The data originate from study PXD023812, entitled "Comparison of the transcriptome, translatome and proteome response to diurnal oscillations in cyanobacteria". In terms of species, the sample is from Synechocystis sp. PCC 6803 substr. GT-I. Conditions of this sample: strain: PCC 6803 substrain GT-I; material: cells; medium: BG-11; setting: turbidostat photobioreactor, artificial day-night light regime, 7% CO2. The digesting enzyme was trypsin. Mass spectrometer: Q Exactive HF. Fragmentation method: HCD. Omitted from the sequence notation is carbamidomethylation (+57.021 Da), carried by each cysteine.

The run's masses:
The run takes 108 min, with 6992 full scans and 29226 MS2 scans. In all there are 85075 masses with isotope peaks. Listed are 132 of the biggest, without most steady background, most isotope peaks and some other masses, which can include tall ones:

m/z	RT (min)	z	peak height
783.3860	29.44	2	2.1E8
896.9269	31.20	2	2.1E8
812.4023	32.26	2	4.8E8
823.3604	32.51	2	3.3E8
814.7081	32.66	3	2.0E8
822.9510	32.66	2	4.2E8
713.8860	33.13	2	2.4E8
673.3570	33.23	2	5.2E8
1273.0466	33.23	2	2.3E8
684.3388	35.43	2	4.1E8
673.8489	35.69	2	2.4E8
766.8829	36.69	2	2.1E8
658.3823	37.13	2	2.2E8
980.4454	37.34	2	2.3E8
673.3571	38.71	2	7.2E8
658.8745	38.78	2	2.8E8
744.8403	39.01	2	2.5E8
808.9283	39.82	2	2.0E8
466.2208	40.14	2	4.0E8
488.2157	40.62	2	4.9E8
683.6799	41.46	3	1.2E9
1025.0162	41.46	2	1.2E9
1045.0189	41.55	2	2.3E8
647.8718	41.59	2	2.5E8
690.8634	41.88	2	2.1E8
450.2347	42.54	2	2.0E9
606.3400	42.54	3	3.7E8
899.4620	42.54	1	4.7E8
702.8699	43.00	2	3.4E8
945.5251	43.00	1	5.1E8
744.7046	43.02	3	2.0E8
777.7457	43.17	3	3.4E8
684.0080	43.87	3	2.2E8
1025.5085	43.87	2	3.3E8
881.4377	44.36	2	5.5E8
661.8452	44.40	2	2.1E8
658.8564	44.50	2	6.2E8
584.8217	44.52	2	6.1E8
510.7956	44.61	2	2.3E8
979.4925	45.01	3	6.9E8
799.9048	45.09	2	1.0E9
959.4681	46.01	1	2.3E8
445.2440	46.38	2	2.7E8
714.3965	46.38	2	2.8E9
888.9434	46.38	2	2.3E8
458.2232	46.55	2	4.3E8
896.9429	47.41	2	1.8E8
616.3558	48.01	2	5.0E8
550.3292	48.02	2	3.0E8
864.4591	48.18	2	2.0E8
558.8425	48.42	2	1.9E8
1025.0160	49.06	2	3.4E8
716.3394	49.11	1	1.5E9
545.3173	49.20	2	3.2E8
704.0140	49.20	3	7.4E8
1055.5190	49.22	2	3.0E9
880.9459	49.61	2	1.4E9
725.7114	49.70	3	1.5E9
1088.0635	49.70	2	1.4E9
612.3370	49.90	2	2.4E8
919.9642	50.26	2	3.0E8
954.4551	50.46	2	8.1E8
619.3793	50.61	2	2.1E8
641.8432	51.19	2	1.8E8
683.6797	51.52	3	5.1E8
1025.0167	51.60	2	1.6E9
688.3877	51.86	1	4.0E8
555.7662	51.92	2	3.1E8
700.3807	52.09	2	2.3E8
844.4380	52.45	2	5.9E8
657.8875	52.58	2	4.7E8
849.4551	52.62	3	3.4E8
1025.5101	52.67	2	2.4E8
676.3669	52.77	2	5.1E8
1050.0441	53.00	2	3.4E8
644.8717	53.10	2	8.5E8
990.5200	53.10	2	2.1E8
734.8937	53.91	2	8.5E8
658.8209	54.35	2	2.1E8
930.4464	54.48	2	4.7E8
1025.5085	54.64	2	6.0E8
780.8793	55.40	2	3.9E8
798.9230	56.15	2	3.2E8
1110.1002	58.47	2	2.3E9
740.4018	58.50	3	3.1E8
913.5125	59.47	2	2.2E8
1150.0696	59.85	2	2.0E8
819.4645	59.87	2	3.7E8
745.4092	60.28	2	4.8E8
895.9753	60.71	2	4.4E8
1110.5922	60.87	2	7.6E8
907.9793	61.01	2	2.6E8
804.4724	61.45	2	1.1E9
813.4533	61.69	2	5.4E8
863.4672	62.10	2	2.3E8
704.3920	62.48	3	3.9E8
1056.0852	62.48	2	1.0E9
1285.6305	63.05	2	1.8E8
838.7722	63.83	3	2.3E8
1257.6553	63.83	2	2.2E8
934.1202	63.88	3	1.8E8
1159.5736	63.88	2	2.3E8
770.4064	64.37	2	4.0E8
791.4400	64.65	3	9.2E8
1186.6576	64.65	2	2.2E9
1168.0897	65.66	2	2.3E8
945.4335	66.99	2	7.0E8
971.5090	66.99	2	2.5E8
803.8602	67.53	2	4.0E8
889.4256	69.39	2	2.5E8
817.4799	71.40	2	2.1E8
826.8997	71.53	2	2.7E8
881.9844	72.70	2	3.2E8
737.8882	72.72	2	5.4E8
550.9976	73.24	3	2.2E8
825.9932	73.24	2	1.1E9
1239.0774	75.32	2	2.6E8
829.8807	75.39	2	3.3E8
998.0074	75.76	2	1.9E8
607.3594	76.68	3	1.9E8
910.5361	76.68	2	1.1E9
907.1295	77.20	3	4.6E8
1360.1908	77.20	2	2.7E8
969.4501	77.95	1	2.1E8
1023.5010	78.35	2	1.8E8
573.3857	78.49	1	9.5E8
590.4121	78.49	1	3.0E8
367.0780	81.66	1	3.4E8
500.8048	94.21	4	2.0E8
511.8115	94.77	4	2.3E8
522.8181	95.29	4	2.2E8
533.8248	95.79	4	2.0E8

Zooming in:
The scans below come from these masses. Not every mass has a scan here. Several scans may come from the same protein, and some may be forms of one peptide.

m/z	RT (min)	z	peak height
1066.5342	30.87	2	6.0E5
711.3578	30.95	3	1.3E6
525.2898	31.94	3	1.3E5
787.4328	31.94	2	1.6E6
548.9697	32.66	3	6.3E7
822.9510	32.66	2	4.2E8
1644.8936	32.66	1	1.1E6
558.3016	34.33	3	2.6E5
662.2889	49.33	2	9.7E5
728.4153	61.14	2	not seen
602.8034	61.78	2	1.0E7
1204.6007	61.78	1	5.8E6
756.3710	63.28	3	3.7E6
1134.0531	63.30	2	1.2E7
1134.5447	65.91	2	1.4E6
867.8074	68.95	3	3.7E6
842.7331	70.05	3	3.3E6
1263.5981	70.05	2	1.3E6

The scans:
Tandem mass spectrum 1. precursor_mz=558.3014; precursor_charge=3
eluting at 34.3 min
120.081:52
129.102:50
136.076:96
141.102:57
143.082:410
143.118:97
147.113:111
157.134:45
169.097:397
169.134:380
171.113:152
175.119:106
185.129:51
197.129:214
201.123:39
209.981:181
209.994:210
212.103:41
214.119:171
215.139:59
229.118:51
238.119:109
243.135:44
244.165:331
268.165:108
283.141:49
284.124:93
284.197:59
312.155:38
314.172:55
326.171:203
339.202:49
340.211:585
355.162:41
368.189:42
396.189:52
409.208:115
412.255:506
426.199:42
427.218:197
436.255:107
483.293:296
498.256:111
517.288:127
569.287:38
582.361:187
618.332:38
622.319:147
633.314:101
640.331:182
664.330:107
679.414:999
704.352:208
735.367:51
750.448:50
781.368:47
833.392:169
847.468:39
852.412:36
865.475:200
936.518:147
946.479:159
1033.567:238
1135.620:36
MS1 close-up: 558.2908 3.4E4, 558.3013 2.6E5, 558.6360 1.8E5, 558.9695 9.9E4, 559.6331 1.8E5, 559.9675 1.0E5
Proposed peptide: AAAPVETPAS[+27.9949]APVAPAPK
Match probability: 0.90
Peaks accounted for: y7 at 679.414, y7^2+ at 340.211, y4 at 412.255, b2 at 143.082, internal AP at 169.097, internal PV-CO at 169.134, y2 at 244.165, y5 at 483.293, y11 at 1033.567, internal PV at 197.129, internal PVE at 326.171, y9 at 865.475, internal PVET at 427.218, y6 at 582.361, b7 at 640.331, b3 at 214.119, internal VA at 171.113, b7-H2O at 622.319, y10 at 936.518, y11^2+ at 517.288, y1 at 147.113, internal APV at 268.165, internal PVAPA at 436.255, internal VA-CO at 143.118, internal PAS[+27.9949] at 284.124, internal AP-CO at 141.102, internal VE at 229.118, y1-H2O at 129.102, y8 at 750.448, internal AAPV at 339.202, internal PAS[+27.9949]A at 355.162, internal VE-CO at 201.123, y9-H2O at 847.468

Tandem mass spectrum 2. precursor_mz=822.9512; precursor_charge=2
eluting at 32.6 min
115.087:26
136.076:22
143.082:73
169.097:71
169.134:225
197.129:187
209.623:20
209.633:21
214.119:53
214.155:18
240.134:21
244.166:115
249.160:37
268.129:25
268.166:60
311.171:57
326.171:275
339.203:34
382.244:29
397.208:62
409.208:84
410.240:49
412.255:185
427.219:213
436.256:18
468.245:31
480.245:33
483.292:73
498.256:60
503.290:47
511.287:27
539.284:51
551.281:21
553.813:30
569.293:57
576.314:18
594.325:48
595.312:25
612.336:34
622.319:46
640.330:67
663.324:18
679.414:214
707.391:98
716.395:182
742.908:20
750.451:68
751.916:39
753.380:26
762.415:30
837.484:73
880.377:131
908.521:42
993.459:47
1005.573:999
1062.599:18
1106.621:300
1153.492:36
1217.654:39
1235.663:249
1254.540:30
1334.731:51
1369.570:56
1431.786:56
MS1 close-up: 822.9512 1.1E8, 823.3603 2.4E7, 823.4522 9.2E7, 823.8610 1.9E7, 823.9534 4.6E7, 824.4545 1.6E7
Relative to scan 1, the neutral mass is about 27.99 Da lighter. The peaks in common include scan 1's b2, b3, b7, y2, y4, y5, y7 and y8. Shifted by that mass, divided by the ion's charge: that scan's y9 to 837.484, y10 to 908.521, y11 to 1005.573, y11^2+ to 503.290.
Proposed peptide: AAAPVETPASAPVAPAPK
Match probability: 0.99
Peaks accounted for: y11 at 1005.573, y12 at 1106.621, internal PVE at 326.171, y13 at 1235.663, internal PV-CO at 169.134, y7 at 679.414, internal PVET at 427.219, internal PV at 197.129, y4 at 412.255, y15^2+ at 716.395, y2 at 244.166, y15-H2O^2+ at 707.391, y5 at 483.292, y9 at 837.484, b2 at 143.082, internal AP at 169.097, y8 at 750.451, b7 at 640.330, internal APVE at 397.208, internal APV at 268.166, b4 at 311.171, y15 at 1431.786, b3 at 214.119, b6 at 539.284, y14 at 1334.731, b5 at 410.240, y11^2+ at 503.290, b7-H2O at 622.319, y10 at 908.521, y16^2+ at 751.916, y13-H2O at 1217.654, internal AAPV at 339.203, a7 at 612.336, y12^2+ at 553.813, a5 at 382.244, a6 at 511.287, a2 at 115.087, internal PVETPA at 595.312, internal AAP at 240.134, y16-H2O^2+ at 742.908, internal PVAPA at 436.256
Likely co-fragmented peptide: IYDTCIGCTQCVR (2+, m/z 823.36): y5 at 663.324, y7 at 880.377, y8 at 993.459, y9 at 1153.492, y10 at 1254.540, y11 at 1369.570

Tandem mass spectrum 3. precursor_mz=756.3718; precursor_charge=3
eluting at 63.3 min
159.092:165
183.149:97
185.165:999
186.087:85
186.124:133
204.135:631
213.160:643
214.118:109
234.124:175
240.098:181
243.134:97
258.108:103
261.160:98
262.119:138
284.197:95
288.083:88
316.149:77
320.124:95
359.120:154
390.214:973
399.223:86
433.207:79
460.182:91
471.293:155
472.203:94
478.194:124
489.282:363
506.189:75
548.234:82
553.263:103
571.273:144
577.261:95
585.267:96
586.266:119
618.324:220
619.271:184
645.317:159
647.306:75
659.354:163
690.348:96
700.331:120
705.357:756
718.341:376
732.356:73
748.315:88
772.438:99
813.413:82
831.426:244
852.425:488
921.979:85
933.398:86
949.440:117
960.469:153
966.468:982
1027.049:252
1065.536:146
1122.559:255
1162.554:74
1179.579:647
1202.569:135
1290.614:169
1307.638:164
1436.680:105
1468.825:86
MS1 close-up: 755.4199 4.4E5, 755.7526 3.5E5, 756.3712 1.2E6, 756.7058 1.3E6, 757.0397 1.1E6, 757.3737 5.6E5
Proposed peptide: VLADGDFLEQGGVNFSEVWGK
Match probability: 0.99
Peaks accounted for: a2 at 185.165, y8 at 966.468, y3 at 390.214, y6 at 705.357, y11 at 1179.579, b2 at 213.160, y2 at 204.135, y7 at 852.425, b7 at 718.341, y4 at 489.282, y10 at 1122.559, b8 at 831.426, y5 at 618.324, internal EQ-H2O at 240.098, internal NF-CO at 234.124, y12-NH3 at 1290.614, imm W at 159.092, y12 at 1307.638, y12-H2O^2+ at 645.317, internal ADGD at 359.120, b9 at 960.469, y9 at 1065.536, b6 at 571.273, internal NF at 262.119, b12 at 1202.569, y2-H2O at 186.124, internal NFSE at 478.194, b7-H2O at 700.331, y8-NH3 at 949.440, internal VN at 214.118, y13 at 1436.680, b6-H2O at 553.263, internal EQ at 258.108, internal FL at 261.160, internal LE at 243.134, a7 at 690.348, internal GDF at 320.124, b3 at 284.197, internal DGD at 288.083, b4 at 399.223, internal QG at 186.087, b8-H2O at 813.413, internal GDFL at 433.207, internal SEV at 316.149, y11-NH3 at 1162.554

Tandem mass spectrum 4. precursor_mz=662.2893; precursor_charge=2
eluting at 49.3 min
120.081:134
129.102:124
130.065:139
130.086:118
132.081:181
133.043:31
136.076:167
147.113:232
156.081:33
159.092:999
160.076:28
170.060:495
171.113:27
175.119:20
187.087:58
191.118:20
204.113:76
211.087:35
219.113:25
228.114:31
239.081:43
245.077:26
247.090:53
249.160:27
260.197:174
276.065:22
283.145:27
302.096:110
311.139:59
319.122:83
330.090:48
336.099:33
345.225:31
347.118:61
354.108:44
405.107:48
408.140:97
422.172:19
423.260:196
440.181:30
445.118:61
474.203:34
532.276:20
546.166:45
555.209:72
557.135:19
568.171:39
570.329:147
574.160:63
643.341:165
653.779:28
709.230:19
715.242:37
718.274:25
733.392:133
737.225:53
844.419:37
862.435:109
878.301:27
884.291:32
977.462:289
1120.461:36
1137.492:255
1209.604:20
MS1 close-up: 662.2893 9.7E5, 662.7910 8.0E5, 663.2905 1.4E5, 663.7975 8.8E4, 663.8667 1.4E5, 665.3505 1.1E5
Proposed peptide: WCDEYFYLK
Match probability: 0.99
Peaks accounted for: imm W at 159.092, y7 at 977.462, y8 at 1137.492, y1 at 147.113, y3 at 423.260, y2 at 260.197, imm Y at 136.076, y4 at 570.329, imm F at 120.081, y5 at 733.392, y1-H2O at 129.102, y1-NH3 at 130.086, y6 at 862.435, internal DEY at 408.140, a2 at 319.122, internal DEYF at 555.209, b2 at 347.118, internal YF at 311.139, internal CDE at 405.107, internal CDEY at 568.171, y6-H2O at 844.419, y8-NH3 at 1120.461, internal YFY at 474.203, imm C(cam) at 133.043, internal EYF at 440.181, precursor-NH3^2+ at 653.779, internal YF-CO at 283.145, internal DE at 245.077, internal CD at 276.065, internal EYF-H2O at 422.172

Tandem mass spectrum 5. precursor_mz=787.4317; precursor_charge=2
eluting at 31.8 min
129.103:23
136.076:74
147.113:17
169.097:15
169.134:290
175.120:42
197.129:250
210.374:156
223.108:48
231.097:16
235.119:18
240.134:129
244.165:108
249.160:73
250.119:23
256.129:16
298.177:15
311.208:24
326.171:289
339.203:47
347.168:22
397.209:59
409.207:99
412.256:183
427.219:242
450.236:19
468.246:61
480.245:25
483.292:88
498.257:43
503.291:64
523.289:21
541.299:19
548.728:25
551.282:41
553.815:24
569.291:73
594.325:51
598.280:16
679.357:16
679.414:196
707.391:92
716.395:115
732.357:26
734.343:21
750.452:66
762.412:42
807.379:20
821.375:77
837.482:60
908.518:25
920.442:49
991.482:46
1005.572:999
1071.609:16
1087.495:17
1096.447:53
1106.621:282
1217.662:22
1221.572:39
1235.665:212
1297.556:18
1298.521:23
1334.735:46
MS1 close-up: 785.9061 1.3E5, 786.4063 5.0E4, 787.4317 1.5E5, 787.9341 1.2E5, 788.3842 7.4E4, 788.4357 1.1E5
Relative to scan 2, the neutral mass is about 71.04 Da lighter. Recurring here: that scan's y10, y11, y11^2+, y12, y12^2+, y13, y14 and y15^2+. Moved by the same mass: scan 2's b4 to 240.134 (b3 here), b5 to 339.203 (b4 here), b6 to 468.246 (b5 here), b7 to 569.291 (b6 here).
Proposed peptide: AAPVETPASAPVAPAPK
Match probability: 0.99
Peaks accounted for: y11 at 1005.572, internal PV-CO at 169.134, internal PVE at 326.171, y12 at 1106.621, internal PV at 197.129, internal PVET at 427.219, y13 at 1235.665, y7 at 679.414, y4 at 412.256, b3 at 240.134, y15^2+ at 716.395, y2 at 244.165, y15-H2O^2+ at 707.391, y5 at 483.292, b6 at 569.291, y8 at 750.452, y11^2+ at 503.291, b5 at 468.246, y9 at 837.482, internal APVE at 397.209, b4 at 339.203, y14 at 1334.735, b6-H2O at 551.282, y10 at 908.518, a4 at 311.208, y12^2+ at 553.815, y1-H2O at 129.103, y13-H2O at 1217.662, internal PASAPV at 523.289, a6 at 541.299, b5-H2O at 450.236, y1 at 147.113, internal ET at 231.097, internal PAS at 256.129, y3-NH3 at 298.177, internal AP at 169.097

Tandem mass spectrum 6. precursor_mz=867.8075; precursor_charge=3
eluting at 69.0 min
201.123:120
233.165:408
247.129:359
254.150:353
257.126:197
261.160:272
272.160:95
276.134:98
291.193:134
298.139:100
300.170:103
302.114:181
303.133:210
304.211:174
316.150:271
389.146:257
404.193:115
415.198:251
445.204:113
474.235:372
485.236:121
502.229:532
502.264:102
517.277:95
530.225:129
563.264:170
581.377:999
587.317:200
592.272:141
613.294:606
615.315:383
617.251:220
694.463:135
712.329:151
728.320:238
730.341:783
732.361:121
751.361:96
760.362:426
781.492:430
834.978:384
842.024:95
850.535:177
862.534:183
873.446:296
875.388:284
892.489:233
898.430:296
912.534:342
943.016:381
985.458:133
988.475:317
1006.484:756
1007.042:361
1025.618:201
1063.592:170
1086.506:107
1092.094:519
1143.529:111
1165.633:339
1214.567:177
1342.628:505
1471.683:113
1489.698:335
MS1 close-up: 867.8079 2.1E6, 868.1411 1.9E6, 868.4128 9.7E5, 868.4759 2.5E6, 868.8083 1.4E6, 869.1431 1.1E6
Proposed peptide: GTIFGLQTN[+0.9840]GRTESILMSLPPLVR
Match probability: 0.99
Peaks accounted for: y5 at 581.377, y20^2+ at 1092.094, y7 at 781.492, y15^2+ at 834.978, b12-H2O^2+ at 615.315, y17^2+ at 943.016, y18^2+ at 1007.042, b3-H2O at 254.150, y8 at 912.534, y21^2+ at 1165.633, y16^2+ at 892.489, y9 at 1025.618, y19^2+ at 1063.592, y6 at 694.463, y5^2+ at 291.193, b14^2+ at 732.361, b3 at 272.160

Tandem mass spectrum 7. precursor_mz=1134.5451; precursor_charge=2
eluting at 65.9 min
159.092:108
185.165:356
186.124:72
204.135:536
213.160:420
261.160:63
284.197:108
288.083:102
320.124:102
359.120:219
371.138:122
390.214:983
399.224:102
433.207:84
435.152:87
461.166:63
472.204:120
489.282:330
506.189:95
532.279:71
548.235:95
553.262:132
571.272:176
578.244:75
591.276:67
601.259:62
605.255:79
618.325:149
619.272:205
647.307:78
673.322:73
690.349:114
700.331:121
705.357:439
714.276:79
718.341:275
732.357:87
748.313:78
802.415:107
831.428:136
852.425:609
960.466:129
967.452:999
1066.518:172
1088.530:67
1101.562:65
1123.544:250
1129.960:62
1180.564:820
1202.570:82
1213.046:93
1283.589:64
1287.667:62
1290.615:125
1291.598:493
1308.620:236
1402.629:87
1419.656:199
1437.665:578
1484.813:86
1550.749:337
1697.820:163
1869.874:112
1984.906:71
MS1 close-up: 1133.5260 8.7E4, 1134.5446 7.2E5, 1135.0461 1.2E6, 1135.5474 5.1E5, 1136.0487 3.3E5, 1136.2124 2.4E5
Against scan 3, this peptide measures about 0.98 Da heavier. Shared peaks include that scan's b9, b12, y2, y3, y4, y5, y6 and y7. Shifted by that mass: scan 3's y8 to 967.452, y9 to 1066.518, y10 to 1123.544, y11 to 1180.564, y12 to 1308.620.
Proposed peptide: VLADGDFLEQGGVN[+0.9840]FSEVWGK
Match probability: 0.99
Peaks accounted for: y8 at 967.452, y3 at 390.214, y11 at 1180.564, y7 at 852.425, y13 at 1437.665, y2 at 204.135, y12-NH3 at 1291.598, y6 at 705.357, b2 at 213.160, a2 at 185.165, y14 at 1550.749, y4 at 489.282, b7 at 718.341, y10 at 1123.544, y12 at 1308.620, internal ADGD at 359.120, y13-H2O at 1419.656, b6 at 571.272, y9 at 1066.518, y15 at 1697.820, y5 at 618.325, b8 at 831.428, b6-H2O at 553.262, b9 at 960.466, y12-H2O at 1290.615, b7-H2O at 700.331, a7 at 690.349, y17 at 1869.874, imm W at 159.092, b3 at 284.197, b4 at 399.224, internal GDF at 320.124, internal DGD at 288.083, internal DGDF at 435.152, internal GDFL at 433.207, b12 at 1202.570, y2-H2O at 186.124, y18 at 1984.906, b10 at 1088.530, internal FL at 261.160

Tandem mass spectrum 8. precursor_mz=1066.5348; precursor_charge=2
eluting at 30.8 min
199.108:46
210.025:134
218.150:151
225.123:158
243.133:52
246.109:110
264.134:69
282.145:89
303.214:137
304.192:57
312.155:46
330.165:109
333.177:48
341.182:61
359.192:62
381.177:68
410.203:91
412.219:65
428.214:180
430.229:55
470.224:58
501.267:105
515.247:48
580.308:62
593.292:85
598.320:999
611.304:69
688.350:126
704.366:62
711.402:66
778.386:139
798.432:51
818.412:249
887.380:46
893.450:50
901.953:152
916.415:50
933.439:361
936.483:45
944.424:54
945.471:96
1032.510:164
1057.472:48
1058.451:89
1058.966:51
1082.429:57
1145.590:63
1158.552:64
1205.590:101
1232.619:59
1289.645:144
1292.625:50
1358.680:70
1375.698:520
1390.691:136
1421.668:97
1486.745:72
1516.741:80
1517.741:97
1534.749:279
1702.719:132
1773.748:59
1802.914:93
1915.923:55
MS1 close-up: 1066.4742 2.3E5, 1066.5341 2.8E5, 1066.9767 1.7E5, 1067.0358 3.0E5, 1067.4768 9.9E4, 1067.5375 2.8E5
Proposed peptide: [+42.0106]-TVSPTTQPQTNHSLPPADAK
Match probability: 0.90
Peaks accounted for: y6 at 598.320, y13 at 1375.698, b14 at 1534.749, internal PTTQ at 428.214, y10-NH3 at 1032.510, b2-H2O at 225.123, y17^2+ at 901.953, y2 at 218.150, y13^2+ at 688.350, b3 at 330.165, y5 at 501.267, b13 at 1421.668, b14-H2O M+1 at 1517.741, y18^2+ at 945.471, y17 at 1802.914, b14-H2O at 1516.741, y13-NH3 at 1358.680, b6-H2O at 611.304, internal PPAD at 381.177, y7 at 711.402, y6-H2O at 580.308, b2 at 243.133, y8 at 798.432, y17-NH3^2+ at 893.450, y3 at 333.177, internal PT at 199.108, b3-H2O at 312.155

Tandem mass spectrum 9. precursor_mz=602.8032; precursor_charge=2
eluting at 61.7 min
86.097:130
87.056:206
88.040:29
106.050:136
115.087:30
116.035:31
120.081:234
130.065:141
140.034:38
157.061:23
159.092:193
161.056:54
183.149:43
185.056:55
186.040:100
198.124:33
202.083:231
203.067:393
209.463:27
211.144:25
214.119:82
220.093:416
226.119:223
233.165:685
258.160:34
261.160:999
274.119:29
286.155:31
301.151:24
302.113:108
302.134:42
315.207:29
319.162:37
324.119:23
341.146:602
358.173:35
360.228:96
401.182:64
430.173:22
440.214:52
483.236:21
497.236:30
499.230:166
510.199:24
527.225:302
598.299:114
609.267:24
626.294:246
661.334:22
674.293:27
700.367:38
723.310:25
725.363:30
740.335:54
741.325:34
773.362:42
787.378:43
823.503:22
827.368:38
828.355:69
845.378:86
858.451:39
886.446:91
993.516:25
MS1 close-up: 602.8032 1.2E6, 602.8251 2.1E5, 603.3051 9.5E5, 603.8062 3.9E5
Proposed peptide: FLVPQDWVNS
Match probability: 0.99
Peaks accounted for: b2 at 261.160, a2 at 233.165, internal PQD at 341.146, y2 at 220.093, y2-NH3 at 203.067, internal PQDW at 527.225, internal PQDWV at 626.294, imm F at 120.081, y2-H2O at 202.083, internal PQ at 226.119, imm N at 87.056, imm W at 159.092, y1 at 106.050, imm L/I at 86.097, internal DW at 302.113, b3 at 360.228, b7 at 886.446, y7 at 845.378, internal VN at 214.119, y7-NH3 at 828.355, internal DWV at 401.182, internal PQDWVN at 740.335, internal VPQD at 440.214, y3-NH3 at 302.134, a7 at 858.451, y7-H2O at 827.368, b6 at 700.367, y3 at 319.162, internal WV-CO at 258.160, internal PQ-CO at 198.124, internal WV at 286.155, internal DW-CO at 274.119, y1-H2O at 88.040, y3-H2O at 301.151, internal QDW at 430.173

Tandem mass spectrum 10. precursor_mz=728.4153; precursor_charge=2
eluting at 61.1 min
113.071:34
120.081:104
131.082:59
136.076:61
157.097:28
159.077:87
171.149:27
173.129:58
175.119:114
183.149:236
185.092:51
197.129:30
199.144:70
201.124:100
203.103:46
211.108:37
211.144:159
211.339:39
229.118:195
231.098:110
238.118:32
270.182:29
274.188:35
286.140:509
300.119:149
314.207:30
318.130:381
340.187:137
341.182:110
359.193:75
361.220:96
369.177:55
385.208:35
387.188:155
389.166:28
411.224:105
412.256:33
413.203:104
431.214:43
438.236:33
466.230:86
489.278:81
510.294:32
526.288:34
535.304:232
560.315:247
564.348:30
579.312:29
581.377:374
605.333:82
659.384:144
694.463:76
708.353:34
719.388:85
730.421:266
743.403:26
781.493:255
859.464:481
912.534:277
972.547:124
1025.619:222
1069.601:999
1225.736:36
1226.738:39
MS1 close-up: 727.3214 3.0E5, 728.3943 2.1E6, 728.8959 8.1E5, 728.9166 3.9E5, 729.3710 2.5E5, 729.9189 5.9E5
Compared with scan 6, the neutral mass is about 1145.58 Da lighter. Shared peaks include scan 6's y5, y6, y7, y8 and y9.
Proposed peptide: TESILMSLPPLVR
Match probability: 0.99
Peaks accounted for: b3 at 318.130, y5 at 581.377, y8 at 912.534, y7 at 781.493, y9 at 1025.619, b3-H2O at 300.119, y1 at 175.119, b2 at 231.098, b4-H2O at 413.203, y6 at 694.463, a2 at 203.103, b4 at 431.214, y11 M+1 at 1226.738, y11 at 1225.736, y2 at 274.188, b5-H2O at 526.288, internal SIL at 314.207, y5-NH3 at 564.348

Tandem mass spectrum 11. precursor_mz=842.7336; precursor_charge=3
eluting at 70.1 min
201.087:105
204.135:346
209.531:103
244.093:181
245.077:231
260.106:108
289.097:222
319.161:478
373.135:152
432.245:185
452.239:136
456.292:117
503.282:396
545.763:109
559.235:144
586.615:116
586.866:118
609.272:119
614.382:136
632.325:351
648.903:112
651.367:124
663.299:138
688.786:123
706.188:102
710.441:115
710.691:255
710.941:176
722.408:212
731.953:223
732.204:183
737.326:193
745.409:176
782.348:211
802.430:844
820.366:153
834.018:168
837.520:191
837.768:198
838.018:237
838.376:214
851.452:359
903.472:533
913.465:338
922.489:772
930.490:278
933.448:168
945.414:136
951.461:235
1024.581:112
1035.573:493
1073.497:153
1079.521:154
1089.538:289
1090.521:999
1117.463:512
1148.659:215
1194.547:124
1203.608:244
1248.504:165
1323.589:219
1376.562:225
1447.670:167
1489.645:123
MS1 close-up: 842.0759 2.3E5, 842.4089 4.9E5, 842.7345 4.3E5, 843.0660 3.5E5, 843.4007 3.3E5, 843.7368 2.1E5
Proposed peptide: VSQFM[+15.9949]QTLQDEICQGLEALDGK
Match probability: 0.99
Peaks accounted for: y10 at 1090.521, y8 at 802.430, y3 at 319.161, y5 at 503.282, y6 at 632.325, y2 at 204.135, y9-NH3 at 913.465, y9 at 930.490, y11 at 1203.608, b8 at 951.461, internal DE at 245.077, internal CQ at 289.097, b11 at 1323.589, b7 at 838.376, b6 at 737.326, y4 at 432.245, internal QD at 244.093, y7 at 745.409, b8-H2O at 933.448, y13 at 1447.670, b9 at 1079.521, y10-NH3 at 1073.497, b7-H2O at 820.366, internal QDE at 373.135, b10 at 1194.547, b5 at 609.272, y10^2+ at 545.763, internal EA at 201.087

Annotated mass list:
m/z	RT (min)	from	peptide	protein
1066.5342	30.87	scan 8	[+42.0106]-TVSPTTQPQTNHSLPPADAK	hemF
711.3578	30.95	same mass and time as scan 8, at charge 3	[+42.0106]-TVSPTTQPQTNHSLPPADAK	hemF
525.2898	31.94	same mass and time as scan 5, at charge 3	AAPVETPASAPVAPAPK	Sll1873 protein (P74135)
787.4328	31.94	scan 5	AAPVETPASAPVAPAPK	Sll1873 protein (P74135)
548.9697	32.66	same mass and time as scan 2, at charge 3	AAAPVETPASAPVAPAPK	Sll1873 protein (P74135)
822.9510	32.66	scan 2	AAAPVETPASAPVAPAPK	Sll1873 protein (P74135)
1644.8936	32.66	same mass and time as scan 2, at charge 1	AAAPVETPASAPVAPAPK	Sll1873 protein (P74135)
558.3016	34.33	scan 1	AAAPVETPAS[+27.9949]APVAPAPK	Sll1873 protein (P74135)
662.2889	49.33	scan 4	WCDEYFYLK	hemF
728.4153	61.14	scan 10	TESILMSLPPLVR	hemF
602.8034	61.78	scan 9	FLVPQDWVNS	hemF
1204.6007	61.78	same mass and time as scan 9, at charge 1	FLVPQDWVNS	hemF
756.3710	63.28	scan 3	VLADGDFLEQGGVNFSEVWGK	hemF
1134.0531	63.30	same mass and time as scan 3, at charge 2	VLADGDFLEQGGVNFSEVWGK	hemF
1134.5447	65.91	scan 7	VLADGDFLEQGGVN[+0.9840]FSEVWGK	hemF
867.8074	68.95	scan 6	GTIFGLQTN[+0.9840]GRTESILMSLPPLVR	hemF
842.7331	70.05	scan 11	VSQFM[+15.9949]QTLQDEICQGLEALDGK	hemF
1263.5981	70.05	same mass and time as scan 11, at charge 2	VSQFM[+15.9949]QTLQDEICQGLEALDGK	hemF

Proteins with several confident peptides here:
- Scans 1, 2 and 5: 2 peptides of Sll1873 protein (sll1873, P74135). These scans cover residues 61-78 of its 121 residues.
- Scans 3, 4, 6, 7, 8, 9, 10 and 11: 7 peptides of Oxygen-dependent coproporphyrinogen-III oxidase (hemF, P72848). These scans cover residues 2-21, 24-45, 65-85, 178-186, 288-311 and 331-340 of its 340 residues.